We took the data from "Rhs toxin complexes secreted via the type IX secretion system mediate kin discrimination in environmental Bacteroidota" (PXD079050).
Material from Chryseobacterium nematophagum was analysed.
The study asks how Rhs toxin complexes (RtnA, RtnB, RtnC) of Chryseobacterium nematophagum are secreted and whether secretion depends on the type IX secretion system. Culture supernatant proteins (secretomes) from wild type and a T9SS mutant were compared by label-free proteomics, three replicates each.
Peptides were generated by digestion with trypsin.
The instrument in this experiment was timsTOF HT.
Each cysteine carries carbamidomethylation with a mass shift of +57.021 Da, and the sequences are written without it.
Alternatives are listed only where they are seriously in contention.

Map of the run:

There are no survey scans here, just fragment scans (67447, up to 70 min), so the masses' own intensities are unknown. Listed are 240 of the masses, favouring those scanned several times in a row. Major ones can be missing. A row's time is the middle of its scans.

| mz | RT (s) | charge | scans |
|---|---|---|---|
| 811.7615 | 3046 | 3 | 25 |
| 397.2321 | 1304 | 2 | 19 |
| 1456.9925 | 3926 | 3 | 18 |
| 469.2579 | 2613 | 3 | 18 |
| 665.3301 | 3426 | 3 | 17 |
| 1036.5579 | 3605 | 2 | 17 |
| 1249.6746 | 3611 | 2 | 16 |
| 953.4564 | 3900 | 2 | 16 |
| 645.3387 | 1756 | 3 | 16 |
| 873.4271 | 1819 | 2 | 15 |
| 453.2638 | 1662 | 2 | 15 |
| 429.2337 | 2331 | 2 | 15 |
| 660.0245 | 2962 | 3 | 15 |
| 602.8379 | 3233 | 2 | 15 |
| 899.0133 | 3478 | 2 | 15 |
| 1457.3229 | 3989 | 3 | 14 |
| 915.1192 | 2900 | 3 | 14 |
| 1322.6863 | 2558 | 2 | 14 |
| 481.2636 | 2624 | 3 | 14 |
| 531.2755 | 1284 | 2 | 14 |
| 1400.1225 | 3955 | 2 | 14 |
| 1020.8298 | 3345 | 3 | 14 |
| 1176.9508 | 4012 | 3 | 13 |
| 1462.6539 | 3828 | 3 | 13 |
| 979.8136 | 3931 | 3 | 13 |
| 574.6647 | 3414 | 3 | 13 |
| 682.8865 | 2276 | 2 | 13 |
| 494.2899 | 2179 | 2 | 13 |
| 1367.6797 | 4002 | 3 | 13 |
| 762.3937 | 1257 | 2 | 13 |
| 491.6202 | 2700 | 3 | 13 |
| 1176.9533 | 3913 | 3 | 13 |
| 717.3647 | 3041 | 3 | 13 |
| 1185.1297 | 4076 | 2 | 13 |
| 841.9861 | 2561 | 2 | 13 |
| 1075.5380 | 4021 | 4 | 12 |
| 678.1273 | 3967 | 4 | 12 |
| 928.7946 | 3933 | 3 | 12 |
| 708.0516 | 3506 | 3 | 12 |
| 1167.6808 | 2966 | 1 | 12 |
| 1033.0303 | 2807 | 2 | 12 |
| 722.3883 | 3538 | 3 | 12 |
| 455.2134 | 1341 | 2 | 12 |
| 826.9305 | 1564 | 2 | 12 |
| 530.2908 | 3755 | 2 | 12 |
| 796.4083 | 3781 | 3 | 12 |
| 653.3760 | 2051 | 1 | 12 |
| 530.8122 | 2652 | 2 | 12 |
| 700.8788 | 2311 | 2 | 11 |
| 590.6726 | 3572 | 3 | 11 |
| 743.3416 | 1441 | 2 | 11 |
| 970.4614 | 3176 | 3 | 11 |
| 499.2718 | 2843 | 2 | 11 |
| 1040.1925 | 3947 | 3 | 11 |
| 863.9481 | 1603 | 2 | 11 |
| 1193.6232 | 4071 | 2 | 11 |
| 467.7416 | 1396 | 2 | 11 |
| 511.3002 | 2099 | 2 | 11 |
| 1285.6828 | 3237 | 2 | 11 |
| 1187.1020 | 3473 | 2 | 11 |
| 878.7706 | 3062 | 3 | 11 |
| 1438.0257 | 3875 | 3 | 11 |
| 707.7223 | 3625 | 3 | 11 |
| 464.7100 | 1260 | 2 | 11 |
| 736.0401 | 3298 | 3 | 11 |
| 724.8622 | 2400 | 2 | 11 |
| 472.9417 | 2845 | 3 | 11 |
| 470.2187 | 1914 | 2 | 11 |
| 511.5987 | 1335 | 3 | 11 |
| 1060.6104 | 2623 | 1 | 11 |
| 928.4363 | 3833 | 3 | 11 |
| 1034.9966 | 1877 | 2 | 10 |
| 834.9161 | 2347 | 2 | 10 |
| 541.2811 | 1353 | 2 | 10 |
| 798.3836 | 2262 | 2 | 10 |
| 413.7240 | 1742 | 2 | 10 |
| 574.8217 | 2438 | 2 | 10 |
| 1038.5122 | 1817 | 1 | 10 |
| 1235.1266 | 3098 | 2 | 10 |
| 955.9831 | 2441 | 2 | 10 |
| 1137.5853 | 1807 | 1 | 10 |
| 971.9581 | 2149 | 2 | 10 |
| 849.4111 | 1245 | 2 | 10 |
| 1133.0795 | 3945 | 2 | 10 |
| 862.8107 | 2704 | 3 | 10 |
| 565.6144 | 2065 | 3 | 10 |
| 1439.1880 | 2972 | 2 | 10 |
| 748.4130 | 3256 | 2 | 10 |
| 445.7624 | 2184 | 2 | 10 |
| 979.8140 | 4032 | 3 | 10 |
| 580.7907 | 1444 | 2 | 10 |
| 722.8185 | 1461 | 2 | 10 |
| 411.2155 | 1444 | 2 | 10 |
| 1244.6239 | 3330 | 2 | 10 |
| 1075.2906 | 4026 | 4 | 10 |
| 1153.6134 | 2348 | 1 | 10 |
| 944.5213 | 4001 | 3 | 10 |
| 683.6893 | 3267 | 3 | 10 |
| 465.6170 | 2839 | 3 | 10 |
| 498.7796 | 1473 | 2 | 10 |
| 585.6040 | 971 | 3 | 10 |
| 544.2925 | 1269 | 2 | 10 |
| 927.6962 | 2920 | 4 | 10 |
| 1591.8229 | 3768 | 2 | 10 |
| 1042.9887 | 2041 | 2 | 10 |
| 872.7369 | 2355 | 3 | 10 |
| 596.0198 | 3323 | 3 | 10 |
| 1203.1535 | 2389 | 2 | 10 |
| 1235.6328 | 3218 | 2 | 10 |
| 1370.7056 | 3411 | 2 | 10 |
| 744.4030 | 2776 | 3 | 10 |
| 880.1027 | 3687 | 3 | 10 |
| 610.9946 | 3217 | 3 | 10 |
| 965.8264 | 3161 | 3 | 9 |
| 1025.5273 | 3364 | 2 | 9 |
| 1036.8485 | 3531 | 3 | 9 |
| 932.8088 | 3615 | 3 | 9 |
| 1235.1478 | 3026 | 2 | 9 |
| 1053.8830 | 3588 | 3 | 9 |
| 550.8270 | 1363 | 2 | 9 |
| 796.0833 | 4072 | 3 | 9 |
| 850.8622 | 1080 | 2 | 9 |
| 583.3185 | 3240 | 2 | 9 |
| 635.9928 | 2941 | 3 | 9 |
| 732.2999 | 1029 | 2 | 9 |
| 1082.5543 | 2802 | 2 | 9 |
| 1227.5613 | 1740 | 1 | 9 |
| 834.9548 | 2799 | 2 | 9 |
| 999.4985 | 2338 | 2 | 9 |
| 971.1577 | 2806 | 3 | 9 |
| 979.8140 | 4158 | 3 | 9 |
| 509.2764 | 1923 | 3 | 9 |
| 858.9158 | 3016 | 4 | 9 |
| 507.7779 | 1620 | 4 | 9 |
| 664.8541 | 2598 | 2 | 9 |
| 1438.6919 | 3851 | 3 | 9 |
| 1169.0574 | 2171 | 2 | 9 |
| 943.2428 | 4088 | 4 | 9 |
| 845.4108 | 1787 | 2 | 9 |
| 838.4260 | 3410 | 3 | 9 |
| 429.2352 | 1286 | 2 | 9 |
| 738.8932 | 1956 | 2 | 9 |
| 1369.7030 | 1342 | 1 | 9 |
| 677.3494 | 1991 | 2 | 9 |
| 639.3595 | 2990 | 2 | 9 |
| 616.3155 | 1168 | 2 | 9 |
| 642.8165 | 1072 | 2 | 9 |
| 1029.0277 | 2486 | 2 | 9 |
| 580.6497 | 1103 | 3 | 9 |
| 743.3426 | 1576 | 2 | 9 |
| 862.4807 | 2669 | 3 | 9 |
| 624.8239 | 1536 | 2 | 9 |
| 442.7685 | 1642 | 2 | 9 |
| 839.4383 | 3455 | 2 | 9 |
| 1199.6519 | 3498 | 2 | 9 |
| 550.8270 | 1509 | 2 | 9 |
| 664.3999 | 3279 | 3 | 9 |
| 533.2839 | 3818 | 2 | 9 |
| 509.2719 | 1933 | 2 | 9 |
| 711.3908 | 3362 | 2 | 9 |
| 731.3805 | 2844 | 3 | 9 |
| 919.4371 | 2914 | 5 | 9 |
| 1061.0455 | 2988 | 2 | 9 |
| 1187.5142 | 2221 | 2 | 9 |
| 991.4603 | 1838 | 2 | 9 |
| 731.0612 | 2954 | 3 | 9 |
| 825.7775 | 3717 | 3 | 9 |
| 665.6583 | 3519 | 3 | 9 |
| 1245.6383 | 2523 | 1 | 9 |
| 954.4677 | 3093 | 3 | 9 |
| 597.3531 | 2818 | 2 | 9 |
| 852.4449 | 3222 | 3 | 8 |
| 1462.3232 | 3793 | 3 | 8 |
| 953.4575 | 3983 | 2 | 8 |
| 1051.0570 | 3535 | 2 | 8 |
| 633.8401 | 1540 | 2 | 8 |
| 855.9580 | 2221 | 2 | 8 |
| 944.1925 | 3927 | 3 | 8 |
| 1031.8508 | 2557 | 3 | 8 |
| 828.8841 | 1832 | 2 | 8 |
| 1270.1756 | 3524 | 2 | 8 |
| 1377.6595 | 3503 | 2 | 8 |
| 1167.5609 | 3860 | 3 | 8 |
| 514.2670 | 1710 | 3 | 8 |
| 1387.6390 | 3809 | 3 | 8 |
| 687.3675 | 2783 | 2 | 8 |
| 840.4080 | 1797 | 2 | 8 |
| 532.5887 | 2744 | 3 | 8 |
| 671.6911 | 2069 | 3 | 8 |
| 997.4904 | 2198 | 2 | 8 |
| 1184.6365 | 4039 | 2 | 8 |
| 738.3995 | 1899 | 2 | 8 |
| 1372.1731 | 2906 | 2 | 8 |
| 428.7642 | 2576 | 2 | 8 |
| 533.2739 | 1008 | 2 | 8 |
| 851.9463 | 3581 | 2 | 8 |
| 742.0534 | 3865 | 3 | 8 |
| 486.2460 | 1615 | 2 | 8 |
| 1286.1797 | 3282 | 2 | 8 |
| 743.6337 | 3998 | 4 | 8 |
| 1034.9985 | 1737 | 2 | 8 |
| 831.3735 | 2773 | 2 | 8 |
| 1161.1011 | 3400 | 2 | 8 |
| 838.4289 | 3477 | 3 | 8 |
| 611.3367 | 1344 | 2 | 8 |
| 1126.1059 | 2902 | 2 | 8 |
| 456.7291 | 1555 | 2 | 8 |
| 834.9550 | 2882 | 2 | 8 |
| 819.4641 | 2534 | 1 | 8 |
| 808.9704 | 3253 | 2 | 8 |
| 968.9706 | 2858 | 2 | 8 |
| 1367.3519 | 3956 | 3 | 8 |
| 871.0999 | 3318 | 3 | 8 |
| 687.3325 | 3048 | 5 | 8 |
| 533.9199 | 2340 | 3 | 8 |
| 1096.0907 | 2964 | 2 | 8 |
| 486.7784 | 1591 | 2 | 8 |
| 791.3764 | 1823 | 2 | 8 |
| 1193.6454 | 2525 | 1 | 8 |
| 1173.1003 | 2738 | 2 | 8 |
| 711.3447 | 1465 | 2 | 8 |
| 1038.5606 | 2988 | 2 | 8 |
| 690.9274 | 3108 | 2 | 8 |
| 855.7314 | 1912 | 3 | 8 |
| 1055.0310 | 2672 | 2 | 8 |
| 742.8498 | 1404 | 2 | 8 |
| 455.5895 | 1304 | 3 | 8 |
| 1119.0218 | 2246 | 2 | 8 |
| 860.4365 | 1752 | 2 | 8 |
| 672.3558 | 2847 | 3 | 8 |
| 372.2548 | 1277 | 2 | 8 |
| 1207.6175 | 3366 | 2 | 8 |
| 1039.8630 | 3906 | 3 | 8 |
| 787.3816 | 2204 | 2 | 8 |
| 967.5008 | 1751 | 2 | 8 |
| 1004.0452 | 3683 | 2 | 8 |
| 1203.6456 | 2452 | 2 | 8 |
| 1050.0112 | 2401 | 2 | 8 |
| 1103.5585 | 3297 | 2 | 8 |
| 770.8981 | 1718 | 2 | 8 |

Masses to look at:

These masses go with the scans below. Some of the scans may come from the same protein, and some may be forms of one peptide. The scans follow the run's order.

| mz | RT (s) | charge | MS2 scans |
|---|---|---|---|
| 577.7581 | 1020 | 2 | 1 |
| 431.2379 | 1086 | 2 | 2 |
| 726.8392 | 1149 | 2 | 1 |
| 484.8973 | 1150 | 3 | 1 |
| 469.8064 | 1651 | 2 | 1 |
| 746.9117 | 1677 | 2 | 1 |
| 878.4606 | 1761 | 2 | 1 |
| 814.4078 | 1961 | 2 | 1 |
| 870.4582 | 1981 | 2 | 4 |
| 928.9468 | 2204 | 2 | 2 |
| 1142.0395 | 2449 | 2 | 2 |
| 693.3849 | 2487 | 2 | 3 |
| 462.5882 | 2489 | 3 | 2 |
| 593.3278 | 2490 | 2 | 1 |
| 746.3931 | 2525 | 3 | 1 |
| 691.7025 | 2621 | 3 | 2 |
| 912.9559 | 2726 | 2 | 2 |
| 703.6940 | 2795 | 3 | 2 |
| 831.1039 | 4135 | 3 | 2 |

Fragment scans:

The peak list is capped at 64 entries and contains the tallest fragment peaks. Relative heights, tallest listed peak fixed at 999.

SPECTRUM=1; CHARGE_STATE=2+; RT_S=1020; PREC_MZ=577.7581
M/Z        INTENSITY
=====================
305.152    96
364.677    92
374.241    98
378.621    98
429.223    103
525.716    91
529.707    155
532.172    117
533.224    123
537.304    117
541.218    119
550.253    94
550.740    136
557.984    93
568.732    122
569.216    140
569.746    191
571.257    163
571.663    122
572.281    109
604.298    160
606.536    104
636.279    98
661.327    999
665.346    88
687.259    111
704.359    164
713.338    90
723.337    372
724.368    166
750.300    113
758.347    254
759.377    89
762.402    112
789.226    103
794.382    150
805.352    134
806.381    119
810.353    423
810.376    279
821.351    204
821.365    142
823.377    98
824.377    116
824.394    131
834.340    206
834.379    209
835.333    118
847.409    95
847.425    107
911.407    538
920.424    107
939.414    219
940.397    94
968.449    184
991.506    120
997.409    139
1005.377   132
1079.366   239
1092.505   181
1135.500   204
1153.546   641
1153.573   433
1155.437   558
ID: N[Deamidated]QTSSDM[Oxidation]NIK, very low / NQ[Deamidated]TSSDM[Oxidation]NIK, very low / NQTSSDM[Oxidation]NIK with an M+1 precursor, very low
Deamidation and a 13C precursor both add about 1 Da.
Source protein: Uncharacterized protein (D1632_04670, A0A3M7LD73), if the peptide is right
Peak assignments, assuming the first: {"911.407": "y8", "723.337": "y6", "810.376": "y7", "374.241": "y3"}

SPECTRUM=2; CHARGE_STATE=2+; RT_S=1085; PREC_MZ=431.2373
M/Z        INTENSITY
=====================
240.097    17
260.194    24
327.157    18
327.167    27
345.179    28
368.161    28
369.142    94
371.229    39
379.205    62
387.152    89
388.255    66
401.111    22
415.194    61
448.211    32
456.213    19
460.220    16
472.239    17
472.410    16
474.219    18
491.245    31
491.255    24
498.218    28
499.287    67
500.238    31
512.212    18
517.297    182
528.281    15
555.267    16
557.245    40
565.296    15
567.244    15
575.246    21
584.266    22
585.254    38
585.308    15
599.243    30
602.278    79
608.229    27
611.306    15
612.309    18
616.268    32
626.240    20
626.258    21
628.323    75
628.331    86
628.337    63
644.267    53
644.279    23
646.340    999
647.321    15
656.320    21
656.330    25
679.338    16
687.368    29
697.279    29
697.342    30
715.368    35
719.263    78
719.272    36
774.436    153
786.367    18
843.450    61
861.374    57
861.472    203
ID: SKEEQLK, high
Source protein: MvdD family ATP-grasp ribosomal peptide maturase (D1632_07820, A0A3M7L9R2)
Peak assignments: {"646.340": "y5", "861.472": "p", "517.297": "y4", "774.436": "y6", "369.142": "internal EEQ-H2O", "387.152": "internal EEQ", "628.331": "y5-H2O", "602.278": "b5", "499.287": "y4-H2O", "388.255": "y3", "379.205": "y6-NH3++", "371.229": "y3-NH3", "585.254": "b5-NH3", "715.368": "b6", "500.238": "internal EEQL", "687.368": "a6", "345.179": "b3", "327.167": "b3-H2O", "260.194": "y2", "584.266": "b5-H2O", "456.213": "b4-H2O", "474.219": "b4"}

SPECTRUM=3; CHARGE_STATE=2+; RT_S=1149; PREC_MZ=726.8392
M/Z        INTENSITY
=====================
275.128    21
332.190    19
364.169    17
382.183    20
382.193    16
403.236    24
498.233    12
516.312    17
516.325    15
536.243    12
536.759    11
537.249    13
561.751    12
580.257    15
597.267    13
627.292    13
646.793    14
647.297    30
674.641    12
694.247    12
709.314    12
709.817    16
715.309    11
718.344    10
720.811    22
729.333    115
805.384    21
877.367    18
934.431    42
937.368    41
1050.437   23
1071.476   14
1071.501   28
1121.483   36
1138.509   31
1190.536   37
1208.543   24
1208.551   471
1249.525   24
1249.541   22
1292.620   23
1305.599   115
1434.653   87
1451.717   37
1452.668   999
ID: FPHHECEIAQGK, high
Source protein: Cysteine--tRNA ligase (cysS, A0A3M7TCP4)
Peak assignments: {"1452.668": "p", "1208.551": "y10", "1305.599": "y11", "934.431": "y8", "937.368": "b7", "1190.536": "y10-H2O", "1121.483": "b9", "403.236": "y4", "1050.437": "b8", "1249.541": "b10", "805.384": "y7", "382.183": "b3", "332.190": "y3", "516.312": "y5", "1071.476": "y9", "536.243": "y9++"}

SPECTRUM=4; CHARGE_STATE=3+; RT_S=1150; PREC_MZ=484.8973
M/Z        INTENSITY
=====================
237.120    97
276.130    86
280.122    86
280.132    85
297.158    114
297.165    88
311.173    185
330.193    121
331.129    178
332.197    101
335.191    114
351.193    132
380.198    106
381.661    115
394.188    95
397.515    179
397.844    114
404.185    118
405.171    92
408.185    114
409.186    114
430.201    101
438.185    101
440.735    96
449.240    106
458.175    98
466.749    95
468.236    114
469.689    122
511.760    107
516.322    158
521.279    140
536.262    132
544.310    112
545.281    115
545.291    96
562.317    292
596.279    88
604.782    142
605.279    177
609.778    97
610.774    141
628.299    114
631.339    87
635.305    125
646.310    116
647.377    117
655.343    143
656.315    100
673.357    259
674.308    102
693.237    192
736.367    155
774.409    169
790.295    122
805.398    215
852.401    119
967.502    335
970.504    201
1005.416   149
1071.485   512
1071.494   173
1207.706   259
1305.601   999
Same neutral mass as scan 3, in a different charge state and at about the same time. The peaks in common include that scan's y3, y5, y7, y9 and y11.
ID: FPHHECEIAQGK, high
Source protein: Cysteine--tRNA ligase (cysS, A0A3M7TCP4)
Peak assignments: {"1305.601": "y11", "1071.485": "y9", "805.398": "y7", "605.279": "y10++ isotope", "516.322": "y5", "604.782": "y10++", "536.262": "y9++", "790.295": "b6-H2O", "332.197": "y3", "394.188": "y7-H2O++", "596.279": "y10-NH3++"}

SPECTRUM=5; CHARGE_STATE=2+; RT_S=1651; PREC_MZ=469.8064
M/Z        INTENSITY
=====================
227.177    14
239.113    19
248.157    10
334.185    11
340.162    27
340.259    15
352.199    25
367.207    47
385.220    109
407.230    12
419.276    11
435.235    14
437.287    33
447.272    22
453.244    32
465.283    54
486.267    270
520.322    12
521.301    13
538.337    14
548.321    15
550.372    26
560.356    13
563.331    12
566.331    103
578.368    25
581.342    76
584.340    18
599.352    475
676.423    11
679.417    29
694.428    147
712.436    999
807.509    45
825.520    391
ID: ILIITHTK, high
Source protein: MvdD family ATP-grasp ribosomal peptide maturase (D1632_07820, A0A3M7L9R2)
Peak assignments: {"712.436": "y6", "599.352": "y5", "825.520": "y7", "486.267": "y4", "694.428": "y6-H2O", "385.220": "y3", "581.342": "y5-H2O", "465.283": "internal IITH", "367.207": "y3-H2O", "807.509": "y7-H2O", "453.244": "internal ITHT", "340.162": "internal THT", "352.199": "internal ITH", "239.113": "internal TH", "340.259": "b3", "227.177": "b2", "334.185": "internal ITH-H2O", "248.157": "y2"}

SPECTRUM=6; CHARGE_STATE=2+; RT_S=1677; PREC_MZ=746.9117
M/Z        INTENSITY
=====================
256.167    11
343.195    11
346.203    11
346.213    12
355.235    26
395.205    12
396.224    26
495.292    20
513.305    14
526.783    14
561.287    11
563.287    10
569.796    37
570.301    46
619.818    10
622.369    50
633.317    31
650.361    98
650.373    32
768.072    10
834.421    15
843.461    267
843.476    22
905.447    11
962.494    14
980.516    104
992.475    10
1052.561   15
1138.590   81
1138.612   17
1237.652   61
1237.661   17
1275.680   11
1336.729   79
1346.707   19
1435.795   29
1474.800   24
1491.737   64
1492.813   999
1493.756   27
ID: GVVVSAHPLASEAGAK, high
Source protein: Glutathione hydrolase proenzyme (ggt, A0A3M7LB08)
Peak assignments: {"1492.813": "p", "843.461": "y9", "980.516": "y10", "650.361": "b7", "1138.590": "y12", "1336.729": "y14", "1237.652": "y13", "622.369": "a7", "570.301": "y12++ isotope", "569.796": "y12++", "633.317": "y7", "1435.795": "y15", "355.235": "b4", "495.292": "b6-H2O", "1346.707": "b15", "962.494": "y10-H2O", "513.305": "b6", "346.213": "y4", "395.205": "internal VSAH", "256.167": "b3", "1275.680": "b14", "561.287": "y12-NH3++"}

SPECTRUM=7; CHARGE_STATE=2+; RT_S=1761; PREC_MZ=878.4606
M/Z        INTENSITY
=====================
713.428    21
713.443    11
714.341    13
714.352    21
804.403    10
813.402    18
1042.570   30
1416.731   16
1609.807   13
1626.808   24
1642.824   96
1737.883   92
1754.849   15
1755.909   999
ID: IPETCITNNPEIARK, fairly high
Source protein: MvdD family ATP-grasp ribosomal peptide maturase (D1632_07820, A0A3M7L9R2)
Peak assignments: {"1755.909": "p", "1642.824": "y14", "1042.570": "y9", "713.428": "y6", "714.352": "b6", "813.402": "y14-NH3++", "1416.731": "y12", "1609.807": "b14"}

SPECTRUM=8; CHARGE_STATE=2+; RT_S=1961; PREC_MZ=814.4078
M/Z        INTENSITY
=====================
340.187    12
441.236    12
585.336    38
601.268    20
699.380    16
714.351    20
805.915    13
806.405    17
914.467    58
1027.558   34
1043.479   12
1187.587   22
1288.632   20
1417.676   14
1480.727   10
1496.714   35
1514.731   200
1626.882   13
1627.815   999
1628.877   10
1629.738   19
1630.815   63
Relative to scan 7, the neutral mass is about 128.11 Da lighter. Recurring here: that scan's b6. Moved by the same mass: scan 7's y6 to 585.336 (y5 here), y9 to 914.467 (y8 here), y12 to 1288.632 (y11 here), y14 to 1514.731 (y13 here).
ID: IPETCITNNPEIAR, high
Source protein: MvdD family ATP-grasp ribosomal peptide maturase (D1632_07820, A0A3M7L9R2)
Peak assignments: {"1627.815": "p", "1514.731": "y13", "914.467": "y8", "585.336": "y5", "1496.714": "y13-H2O", "1027.558": "y9", "1187.587": "y10", "714.351": "b6", "1288.632": "y11", "601.268": "b5", "699.380": "y6", "1417.676": "y12", "340.187": "b3", "1043.479": "b9", "441.236": "b4"}

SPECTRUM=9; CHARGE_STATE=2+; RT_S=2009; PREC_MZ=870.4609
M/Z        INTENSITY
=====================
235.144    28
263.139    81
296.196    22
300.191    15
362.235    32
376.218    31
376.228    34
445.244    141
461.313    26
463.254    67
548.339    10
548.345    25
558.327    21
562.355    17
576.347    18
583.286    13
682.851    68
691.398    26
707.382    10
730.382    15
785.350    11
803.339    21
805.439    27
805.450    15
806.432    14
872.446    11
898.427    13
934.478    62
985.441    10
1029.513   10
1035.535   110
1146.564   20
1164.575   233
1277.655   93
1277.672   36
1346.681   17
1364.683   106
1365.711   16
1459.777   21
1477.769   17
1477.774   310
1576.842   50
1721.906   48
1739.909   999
ID: VYISSDGTSERLVASR, low
Source protein: Uncharacterized protein (D1632_04670, A0A3M7LD73), if the peptide is right
Peak assignments: {"1739.909": "p", "445.244": "b4-H2O", "1364.683": "y13", "1277.655": "y12", "263.139": "b2", "682.851": "y13++", "463.254": "b4", "376.228": "b3", "235.144": "a2", "1459.777": "y14-H2O", "1477.769": "y14", "1346.681": "y13-H2O", "730.382": "y14-H2O++"}

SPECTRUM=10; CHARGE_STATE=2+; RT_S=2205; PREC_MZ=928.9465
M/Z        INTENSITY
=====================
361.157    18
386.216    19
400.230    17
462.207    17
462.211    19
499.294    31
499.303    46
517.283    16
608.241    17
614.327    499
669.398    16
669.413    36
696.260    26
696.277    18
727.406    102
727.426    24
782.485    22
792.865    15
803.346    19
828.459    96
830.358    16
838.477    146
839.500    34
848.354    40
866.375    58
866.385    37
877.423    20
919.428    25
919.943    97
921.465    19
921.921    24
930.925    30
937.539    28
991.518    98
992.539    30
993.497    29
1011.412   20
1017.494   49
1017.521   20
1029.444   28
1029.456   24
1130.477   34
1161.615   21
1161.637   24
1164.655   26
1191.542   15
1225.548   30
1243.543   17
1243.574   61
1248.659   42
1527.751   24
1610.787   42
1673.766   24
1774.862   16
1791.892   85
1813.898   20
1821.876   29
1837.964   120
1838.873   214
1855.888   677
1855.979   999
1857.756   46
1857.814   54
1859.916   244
ID: VM[Oxidation]NTM[Oxidation]SGIYTLPENVR, high
Source protein: Uncharacterized protein (D1632_15285, A0A3M7LAC5)
Peak assignments: {"614.327": "y5", "727.406": "y6", "991.518": "y8", "919.943": "p-H2O++", "828.459": "y7", "1243.574": "b11", "866.375": "b8", "1248.659": "y11", "1610.787": "y14", "848.354": "b8-H2O", "1130.477": "b10", "1225.548": "b11-H2O", "1029.444": "b9", "1161.637": "y10", "1011.412": "b9-H2O", "696.277": "b6", "361.157": "b3", "462.207": "b4", "517.283": "y4"}

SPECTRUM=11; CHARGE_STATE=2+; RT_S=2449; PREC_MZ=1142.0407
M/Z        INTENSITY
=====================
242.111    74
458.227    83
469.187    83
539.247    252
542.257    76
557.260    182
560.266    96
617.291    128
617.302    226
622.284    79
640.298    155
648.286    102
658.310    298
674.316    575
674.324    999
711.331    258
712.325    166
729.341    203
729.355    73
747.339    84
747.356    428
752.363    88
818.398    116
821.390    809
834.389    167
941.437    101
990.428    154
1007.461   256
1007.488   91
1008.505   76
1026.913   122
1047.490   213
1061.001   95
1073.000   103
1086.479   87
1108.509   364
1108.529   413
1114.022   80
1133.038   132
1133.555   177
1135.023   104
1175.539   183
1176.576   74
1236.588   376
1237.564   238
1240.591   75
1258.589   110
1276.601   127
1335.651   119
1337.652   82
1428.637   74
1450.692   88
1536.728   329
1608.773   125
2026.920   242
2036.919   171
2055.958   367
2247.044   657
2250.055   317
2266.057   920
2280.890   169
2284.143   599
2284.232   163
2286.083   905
ID: EVSSTATASNVQTWFGGNNNAK, fairly high
Source protein: Uncharacterized protein (D1632_04670, A0A3M7LD73)
Peak assignments: {"674.324": "y7", "821.390": "y8", "747.356": "b8", "1236.588": "y11", "1108.509": "y10", "1536.728": "y14", "658.310": "b7-H2O", "1007.461": "y9", "617.302": "y6", "1047.490": "b11", "729.341": "b8-H2O", "1175.539": "b12", "557.260": "b6-H2O", "2036.919": "y20-H2O", "834.389": "b9", "990.428": "y9-NH3", "1133.038": "p-H2O++", "1276.601": "b13", "1335.651": "y12", "1258.589": "b13-H2O"}

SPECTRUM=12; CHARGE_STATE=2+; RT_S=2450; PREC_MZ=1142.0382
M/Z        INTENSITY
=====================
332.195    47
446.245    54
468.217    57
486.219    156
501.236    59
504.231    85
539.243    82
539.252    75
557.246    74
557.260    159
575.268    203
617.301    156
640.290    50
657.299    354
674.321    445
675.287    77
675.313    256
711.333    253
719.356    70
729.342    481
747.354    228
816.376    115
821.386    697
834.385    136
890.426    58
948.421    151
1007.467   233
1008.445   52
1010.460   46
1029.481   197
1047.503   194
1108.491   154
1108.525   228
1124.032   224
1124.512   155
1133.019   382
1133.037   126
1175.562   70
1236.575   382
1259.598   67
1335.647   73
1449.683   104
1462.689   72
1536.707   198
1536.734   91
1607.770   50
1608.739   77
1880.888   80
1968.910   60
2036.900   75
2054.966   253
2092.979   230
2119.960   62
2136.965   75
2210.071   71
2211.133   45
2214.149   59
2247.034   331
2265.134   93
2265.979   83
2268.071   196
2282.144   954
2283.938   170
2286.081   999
The same precursor as scan 11 and at about the same time. Shared peaks include that scan's y6, y7, y8, y9, y10, y11, y12 and y14.
ID: EVSSTATASNVQTWFGGNNNAK, high
Source protein: Uncharacterized protein (D1632_04670, A0A3M7LD73)
Peak assignments: {"821.386": "y8", "729.342": "b8-H2O", "674.321": "y7", "1236.575": "y11", "657.299": "y7-NH3", "2054.966": "y20", "1007.467": "y9", "747.354": "b8", "1108.525": "y10", "575.268": "b6", "1536.707": "y14", "1029.481": "b11-H2O", "1047.503": "b11", "557.260": "b6-H2O", "486.219": "b5-H2O", "617.301": "y6", "948.421": "b10", "834.385": "b9", "1133.037": "p-H2O++", "816.376": "b9-H2O", "1449.683": "y13", "504.231": "b5", "1880.888": "y18", "2136.965": "b21", "1335.647": "y12", "1462.689": "b14", "1175.562": "b12", "719.356": "a8", "1259.598": "b13-NH3", "2119.960": "b21-NH3", "890.426": "y17++", "1607.770": "y15", "332.195": "y3"}

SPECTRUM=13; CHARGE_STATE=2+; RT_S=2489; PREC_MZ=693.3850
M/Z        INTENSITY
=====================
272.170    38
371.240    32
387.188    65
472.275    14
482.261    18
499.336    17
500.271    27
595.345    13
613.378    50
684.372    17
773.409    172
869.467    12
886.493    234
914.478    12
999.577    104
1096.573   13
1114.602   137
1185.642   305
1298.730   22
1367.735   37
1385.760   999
ID: SIADILCNKVPR, high
Source protein: MvdD family ATP-grasp ribosomal peptide maturase (D1632_07820, A0A3M7L9R2)
Peak assignments: {"1385.760": "p", "1185.642": "y10", "886.493": "y7", "773.409": "y6", "1114.602": "b10", "999.577": "y8", "387.188": "b4", "613.378": "y5", "272.170": "y2", "371.240": "y3", "500.271": "b5", "1298.730": "y11", "482.261": "b5-H2O", "499.336": "y4", "684.372": "p-H2O++", "472.275": "a5", "595.345": "b6-H2O", "1096.573": "b10-H2O", "869.467": "y7-NH3"}

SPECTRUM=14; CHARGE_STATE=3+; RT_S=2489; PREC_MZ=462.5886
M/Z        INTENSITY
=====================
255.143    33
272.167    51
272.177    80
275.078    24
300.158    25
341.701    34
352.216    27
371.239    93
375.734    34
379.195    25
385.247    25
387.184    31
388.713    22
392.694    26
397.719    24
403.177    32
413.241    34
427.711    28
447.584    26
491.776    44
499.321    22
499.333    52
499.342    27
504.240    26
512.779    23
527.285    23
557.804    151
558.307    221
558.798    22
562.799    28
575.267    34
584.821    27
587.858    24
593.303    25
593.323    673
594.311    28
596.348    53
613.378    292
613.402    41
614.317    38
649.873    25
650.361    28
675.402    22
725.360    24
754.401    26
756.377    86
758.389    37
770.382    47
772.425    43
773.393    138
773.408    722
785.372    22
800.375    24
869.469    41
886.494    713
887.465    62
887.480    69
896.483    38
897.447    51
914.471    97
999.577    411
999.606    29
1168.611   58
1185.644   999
Same neutral mass as scan 13, at another charge and at about the same time. Recurring here: that scan's y2, y3, y4, y5, y6, y7, y8 and y10.
ID: SIADILCNKVPR, high
Source protein: MvdD family ATP-grasp ribosomal peptide maturase (D1632_07820, A0A3M7L9R2)
Peak assignments: {"1185.644": "y10", "773.408": "y6", "886.494": "y7", "593.323": "y10++", "999.577": "y8", "613.378": "y5", "557.804": "b10++", "773.393": "b7", "371.239": "y3", "756.377": "y6-NH3", "1168.611": "y10-NH3", "596.348": "y5-NH3", "499.333": "y4", "272.167": "y2", "491.776": "y8-NH3++", "869.469": "y7-NH3", "413.241": "internal IADI", "255.143": "y2-NH3", "403.177": "internal CNK", "387.184": "b4", "584.821": "y10-NH3++", "300.158": "internal IAD", "649.873": "y11++"}

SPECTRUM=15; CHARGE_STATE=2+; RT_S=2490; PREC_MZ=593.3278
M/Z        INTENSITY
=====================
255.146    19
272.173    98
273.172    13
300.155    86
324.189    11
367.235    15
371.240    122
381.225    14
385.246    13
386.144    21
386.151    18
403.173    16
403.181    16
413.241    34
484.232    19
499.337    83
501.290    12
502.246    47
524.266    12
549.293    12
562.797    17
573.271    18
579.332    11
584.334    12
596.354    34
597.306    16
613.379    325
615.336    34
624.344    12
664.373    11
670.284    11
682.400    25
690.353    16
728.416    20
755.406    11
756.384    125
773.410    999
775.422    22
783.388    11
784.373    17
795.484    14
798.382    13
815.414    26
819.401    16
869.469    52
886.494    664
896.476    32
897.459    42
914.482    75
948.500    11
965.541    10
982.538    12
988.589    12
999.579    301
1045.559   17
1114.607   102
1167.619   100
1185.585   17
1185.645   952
Compared with scan 14, the neutral mass is about 200.10 Da lighter. The peaks in common include that scan's y2, y3, y4, y5, y6, y7 and y8.
ID: ADILCNKVPR, high
Source protein: MvdD family ATP-grasp ribosomal peptide maturase (D1632_07820, A0A3M7L9R2)
Peak assignments: {"773.410": "y6", "1185.645": "p", "886.494": "y7", "613.379": "y5", "999.579": "y8", "756.384": "y6-NH3", "371.240": "y3", "1114.607": "y9", "272.173": "y2", "300.155": "b3", "499.337": "y4", "914.482": "b8", "869.469": "y7-NH3", "502.246": "internal CNKV", "897.459": "b8-NH3", "596.354": "y5-NH3", "413.241": "b4", "896.476": "b8-H2O", "815.414": "b7", "255.146": "y2-NH3", "573.271": "b5", "385.246": "a4", "798.382": "b7-NH3", "549.293": "y9-NH3++", "670.284": "b6-NH3"}

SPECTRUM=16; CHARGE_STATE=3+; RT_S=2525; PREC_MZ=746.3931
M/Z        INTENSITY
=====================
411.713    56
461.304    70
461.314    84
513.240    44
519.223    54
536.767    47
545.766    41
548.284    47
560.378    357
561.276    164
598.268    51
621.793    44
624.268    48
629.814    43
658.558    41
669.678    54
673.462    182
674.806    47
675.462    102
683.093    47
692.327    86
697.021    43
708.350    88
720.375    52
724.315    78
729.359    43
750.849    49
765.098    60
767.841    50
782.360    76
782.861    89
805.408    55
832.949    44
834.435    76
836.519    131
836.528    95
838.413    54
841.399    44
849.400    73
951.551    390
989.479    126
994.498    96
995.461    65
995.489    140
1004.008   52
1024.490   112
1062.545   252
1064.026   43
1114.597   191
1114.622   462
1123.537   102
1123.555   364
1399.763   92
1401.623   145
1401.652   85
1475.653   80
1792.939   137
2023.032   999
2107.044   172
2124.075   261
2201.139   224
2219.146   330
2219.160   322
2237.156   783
ID: LTTEQHQWVYDYIVSVKK, high
Source protein: Cytochrome C (D1632_01175, A0A3M7LEV6)
Peak assignments: {"2023.032": "y16", "2237.156": "p", "1114.622": "y9", "951.551": "y8", "1123.555": "b9", "560.378": "y5", "2124.075": "y17", "1062.545": "y17++", "673.462": "y6", "2107.044": "y17-NH3", "1792.939": "y14", "1024.490": "b8", "836.528": "y7", "1399.763": "y11", "782.861": "b12++", "692.327": "b6-H2O", "1401.652": "b11", "461.304": "y4", "838.413": "b7", "832.949": "y13++"}

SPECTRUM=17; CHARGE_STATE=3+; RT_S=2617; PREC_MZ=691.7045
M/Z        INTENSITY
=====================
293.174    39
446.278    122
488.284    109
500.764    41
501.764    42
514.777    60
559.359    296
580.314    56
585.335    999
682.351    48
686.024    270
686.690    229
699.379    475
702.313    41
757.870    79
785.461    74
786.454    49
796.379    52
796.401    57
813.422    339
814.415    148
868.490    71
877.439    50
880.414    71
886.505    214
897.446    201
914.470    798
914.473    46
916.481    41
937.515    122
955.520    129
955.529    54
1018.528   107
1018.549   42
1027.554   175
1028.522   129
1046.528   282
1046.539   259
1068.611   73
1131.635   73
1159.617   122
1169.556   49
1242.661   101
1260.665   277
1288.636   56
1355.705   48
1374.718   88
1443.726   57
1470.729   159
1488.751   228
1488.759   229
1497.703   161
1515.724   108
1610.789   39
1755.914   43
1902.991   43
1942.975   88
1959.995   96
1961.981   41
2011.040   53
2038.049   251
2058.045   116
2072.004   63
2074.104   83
Compared with scan 8, the neutral mass is about 445.29 Da heavier. Recurring here: that scan's y5, y6, y8, y9 and y11. Moved by the same mass: that scan's b3 to 785.461 (b7 here), b5 to 1046.539 (b9 here), b6 to 1159.617 (b10 here), b9 to 1488.751 (b13 here), y13 to 1959.995 (y17 here).
ID: IGFKIPETCITNNPEIAR, high
Source protein: MvdD family ATP-grasp ribosomal peptide maturase (D1632_07820, A0A3M7L9R2)
Peak assignments: {"585.335": "y5", "914.470": "y8", "699.379": "y6", "813.422": "y7", "559.359": "b5", "1260.665": "b11", "686.024": "p-NH3+++", "1046.539": "b9", "1488.751": "b13", "886.505": "b8", "897.446": "y8-NH3", "1027.554": "y9", "1497.703": "y13-NH3", "1470.729": "b13-H2O", "814.415": "y14++", "1028.522": "b9-H2O", "1159.617": "b10", "446.278": "b4", "488.284": "y4", "1242.661": "b11-H2O", "1959.995": "y17", "1942.975": "y17-NH3", "1374.718": "b12", "757.870": "y13++", "785.461": "b7", "868.490": "b8-H2O", "796.401": "y7-NH3", "580.314": "b10++", "1288.636": "y11", "682.351": "y6-NH3", "1902.991": "y16", "1755.914": "y15", "702.313": "internal PETCIT", "293.174": "y5++", "1610.789": "y14-NH3"}

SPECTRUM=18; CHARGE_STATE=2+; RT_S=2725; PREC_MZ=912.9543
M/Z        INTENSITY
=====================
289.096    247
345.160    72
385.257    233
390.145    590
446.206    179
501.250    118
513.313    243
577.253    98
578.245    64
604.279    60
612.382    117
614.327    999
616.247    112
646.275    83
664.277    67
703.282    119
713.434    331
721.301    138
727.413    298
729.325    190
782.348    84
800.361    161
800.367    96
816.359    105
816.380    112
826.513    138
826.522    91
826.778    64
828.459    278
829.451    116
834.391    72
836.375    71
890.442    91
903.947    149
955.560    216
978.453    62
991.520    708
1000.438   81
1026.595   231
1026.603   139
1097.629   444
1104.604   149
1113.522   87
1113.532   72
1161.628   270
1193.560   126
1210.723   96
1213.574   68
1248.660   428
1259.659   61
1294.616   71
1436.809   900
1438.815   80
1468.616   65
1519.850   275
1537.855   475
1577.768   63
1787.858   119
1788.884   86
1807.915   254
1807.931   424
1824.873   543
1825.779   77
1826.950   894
Against scan 10, the neutral mass is about 31.98 Da lighter. Shared peaks include scan 10's y5, y6, y7, y8, y10 and y11. Shifted by that mass: scan 10's b6 to 664.277, b8 to 834.391.
ID: VMNTMSGIYTLPENVR, high
Source protein: Uncharacterized protein (D1632_15285, A0A3M7LAC5)
Peak assignments: {"614.327": "y5", "991.520": "y8", "1248.660": "y11", "727.413": "y6", "828.459": "y7", "1161.628": "y10", "446.206": "b4", "903.947": "p-H2O++", "1104.604": "y9", "721.301": "b7", "1193.560": "b11-H2O", "703.282": "b7-H2O", "816.380": "b8-H2O", "577.253": "b5", "646.275": "b6-H2O", "345.160": "b3", "834.391": "b8", "664.277": "b6", "1577.768": "y14-NH3"}
Probable co-eluting peptide: CQTPELAAEITVQPIR, charge 2, m/z 913.48; its peaks: b2 289.096, y3 385.257, b3 390.145, y4 513.313, y5 612.382, y6 713.434, b6 729.325, b7 800.361, y7 826.513, y8 955.560, b9 1000.438, y9 1026.595, y10 1097.629, b10 1113.522, y11 1210.723, y13 1436.809, y14 1537.855

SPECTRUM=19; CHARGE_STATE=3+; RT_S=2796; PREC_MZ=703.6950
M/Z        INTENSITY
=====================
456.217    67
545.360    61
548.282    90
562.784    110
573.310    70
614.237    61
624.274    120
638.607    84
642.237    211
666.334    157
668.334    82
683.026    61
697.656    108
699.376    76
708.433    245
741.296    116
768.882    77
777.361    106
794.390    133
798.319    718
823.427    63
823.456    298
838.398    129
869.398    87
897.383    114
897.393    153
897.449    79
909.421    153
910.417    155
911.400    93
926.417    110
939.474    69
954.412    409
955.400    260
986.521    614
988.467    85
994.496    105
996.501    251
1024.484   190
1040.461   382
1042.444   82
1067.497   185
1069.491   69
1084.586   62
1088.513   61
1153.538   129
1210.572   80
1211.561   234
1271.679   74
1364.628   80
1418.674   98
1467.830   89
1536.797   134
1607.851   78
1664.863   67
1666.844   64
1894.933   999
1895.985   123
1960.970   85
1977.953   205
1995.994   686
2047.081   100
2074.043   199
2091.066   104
Against scan 16, the neutral mass is about 128.09 Da lighter. The peaks in common include scan 16's b7 and b8. Moved by the same mass: scan 16's y6 to 545.360 (y5 here), y7 to 708.433 (y6 here), y8 to 823.456 (y7 here), y9 to 986.521 (y8 here), y11 to 1271.679 (y10 here).
ID: LTTEQHQWVYDYIVSVK, high
Source protein: Cytochrome C (D1632_01175, A0A3M7LEV6)
Peak assignments: {"1894.933": "y15", "1995.994": "y16", "986.521": "y8", "823.456": "y7", "708.433": "y6", "1977.953": "y16-H2O", "1024.484": "b8", "1536.797": "y12", "838.398": "b7", "897.449": "y14++", "768.882": "y12++", "1271.679": "y10", "939.474": "y15-NH3++", "1664.863": "y13", "545.360": "y5"}

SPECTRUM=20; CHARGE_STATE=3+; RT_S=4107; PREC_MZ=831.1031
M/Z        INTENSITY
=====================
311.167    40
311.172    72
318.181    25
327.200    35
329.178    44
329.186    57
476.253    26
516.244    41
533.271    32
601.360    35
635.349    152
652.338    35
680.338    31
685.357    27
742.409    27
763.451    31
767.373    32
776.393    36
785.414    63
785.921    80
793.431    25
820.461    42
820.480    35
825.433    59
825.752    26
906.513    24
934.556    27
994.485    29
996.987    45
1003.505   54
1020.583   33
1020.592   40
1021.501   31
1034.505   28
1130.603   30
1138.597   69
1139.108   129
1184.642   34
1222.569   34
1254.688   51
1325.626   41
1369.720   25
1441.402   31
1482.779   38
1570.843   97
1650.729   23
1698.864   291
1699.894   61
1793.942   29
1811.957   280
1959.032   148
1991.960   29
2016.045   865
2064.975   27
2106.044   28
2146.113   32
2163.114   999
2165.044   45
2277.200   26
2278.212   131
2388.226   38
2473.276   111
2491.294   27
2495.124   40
ID: NTLFGFLESIDAYSLGKPSIYR, high
Source protein: MvdD family ATP-grasp ribosomal peptide maturase (D1632_07820, A0A3M7L9R2)
Peak assignments: {"2163.114": "y19", "2016.045": "y18", "1698.864": "y15", "1811.957": "y16", "635.349": "y5", "1959.032": "y17", "1139.108": "y20++ isotope", "785.921": "y14++ isotope", "311.172": "b3-H2O", "1138.597": "y20++", "785.414": "y14++", "825.433": "p-NH3+++", "1254.688": "y11", "329.178": "b3", "820.461": "y7", "516.244": "b5-NH3", "1482.779": "y13", "776.393": "b7-NH3", "1020.583": "y9", "2146.113": "y19-NH3", "533.271": "b5", "763.451": "y6", "680.338": "b6", "1793.942": "y16-H2O", "2491.294": "p", "685.357": "y12++", "476.253": "b4", "1369.720": "y12", "793.431": "b7", "318.181": "y5++"}

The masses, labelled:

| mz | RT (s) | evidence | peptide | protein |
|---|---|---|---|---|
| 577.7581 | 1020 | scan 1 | N[Deamidated]QTSSDM[Oxidation]NIK (only a guess) | Uncharacterized protein (A0A3M7LD73), if the peptide is right |
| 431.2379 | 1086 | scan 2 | SKEEQLK | MvdD family ATP-grasp ribosomal peptide maturase (A0A3M7L9R2) |
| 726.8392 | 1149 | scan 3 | FPHHECEIAQGK | cysS |
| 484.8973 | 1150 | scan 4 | FPHHECEIAQGK | cysS |
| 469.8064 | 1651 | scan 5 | ILIITHTK | MvdD family ATP-grasp ribosomal peptide maturase (A0A3M7L9R2) |
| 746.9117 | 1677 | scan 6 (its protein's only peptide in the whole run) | GVVVSAHPLASEAGAK | ggt (rests on one peptide) |
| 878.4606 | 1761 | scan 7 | IPETCITNNPEIARK | MvdD family ATP-grasp ribosomal peptide maturase (A0A3M7L9R2) |
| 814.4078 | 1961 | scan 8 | IPETCITNNPEIAR | MvdD family ATP-grasp ribosomal peptide maturase (A0A3M7L9R2) |
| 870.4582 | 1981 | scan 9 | VYISSDGTSERLVASR (uncertain) | Uncharacterized protein (A0A3M7LD73), if the peptide is right |
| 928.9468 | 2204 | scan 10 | VM[Oxidation]NTM[Oxidation]SGIYTLPENVR | Uncharacterized protein (A0A3M7LAC5) |
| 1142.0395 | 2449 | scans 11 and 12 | EVSSTATASNVQTWFGGNNNAK | Uncharacterized protein (A0A3M7LD73) |
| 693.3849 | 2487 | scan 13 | SIADILCNKVPR | MvdD family ATP-grasp ribosomal peptide maturase (A0A3M7L9R2) |
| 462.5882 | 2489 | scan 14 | SIADILCNKVPR | MvdD family ATP-grasp ribosomal peptide maturase (A0A3M7L9R2) |
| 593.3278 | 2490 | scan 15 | ADILCNKVPR | MvdD family ATP-grasp ribosomal peptide maturase (A0A3M7L9R2) |
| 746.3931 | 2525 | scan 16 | LTTEQHQWVYDYIVSVKK | Cytochrome C (A0A3M7LEV6) |
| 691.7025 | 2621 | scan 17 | IGFKIPETCITNNPEIAR | MvdD family ATP-grasp ribosomal peptide maturase (A0A3M7L9R2) |
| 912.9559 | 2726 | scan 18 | VMNTMSGIYTLPENVR | Uncharacterized protein (A0A3M7LAC5) |
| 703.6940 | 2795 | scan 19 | LTTEQHQWVYDYIVSVK | Cytochrome C (A0A3M7LEV6) |
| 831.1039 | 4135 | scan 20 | NTLFGFLESIDAYSLGKPSIYR | MvdD family ATP-grasp ribosomal peptide maturase (A0A3M7L9R2) |

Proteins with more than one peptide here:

- Scans 2, 5, 7, 8, 13, 14, 15, 17 and 20: 8 peptides of MvdD family ATP-grasp ribosomal peptide maturase (D1632_07820, A0A3M7L9R2). These scans cover residues 4-11, 102-123, 127-133, 138-156 and 316-327 of its 334 residues.
- Scans 16 and 19: 2 peptides of Cytochrome C (D1632_01175, A0A3M7LEV6). These scans cover residues 81-98 of its 98 residues.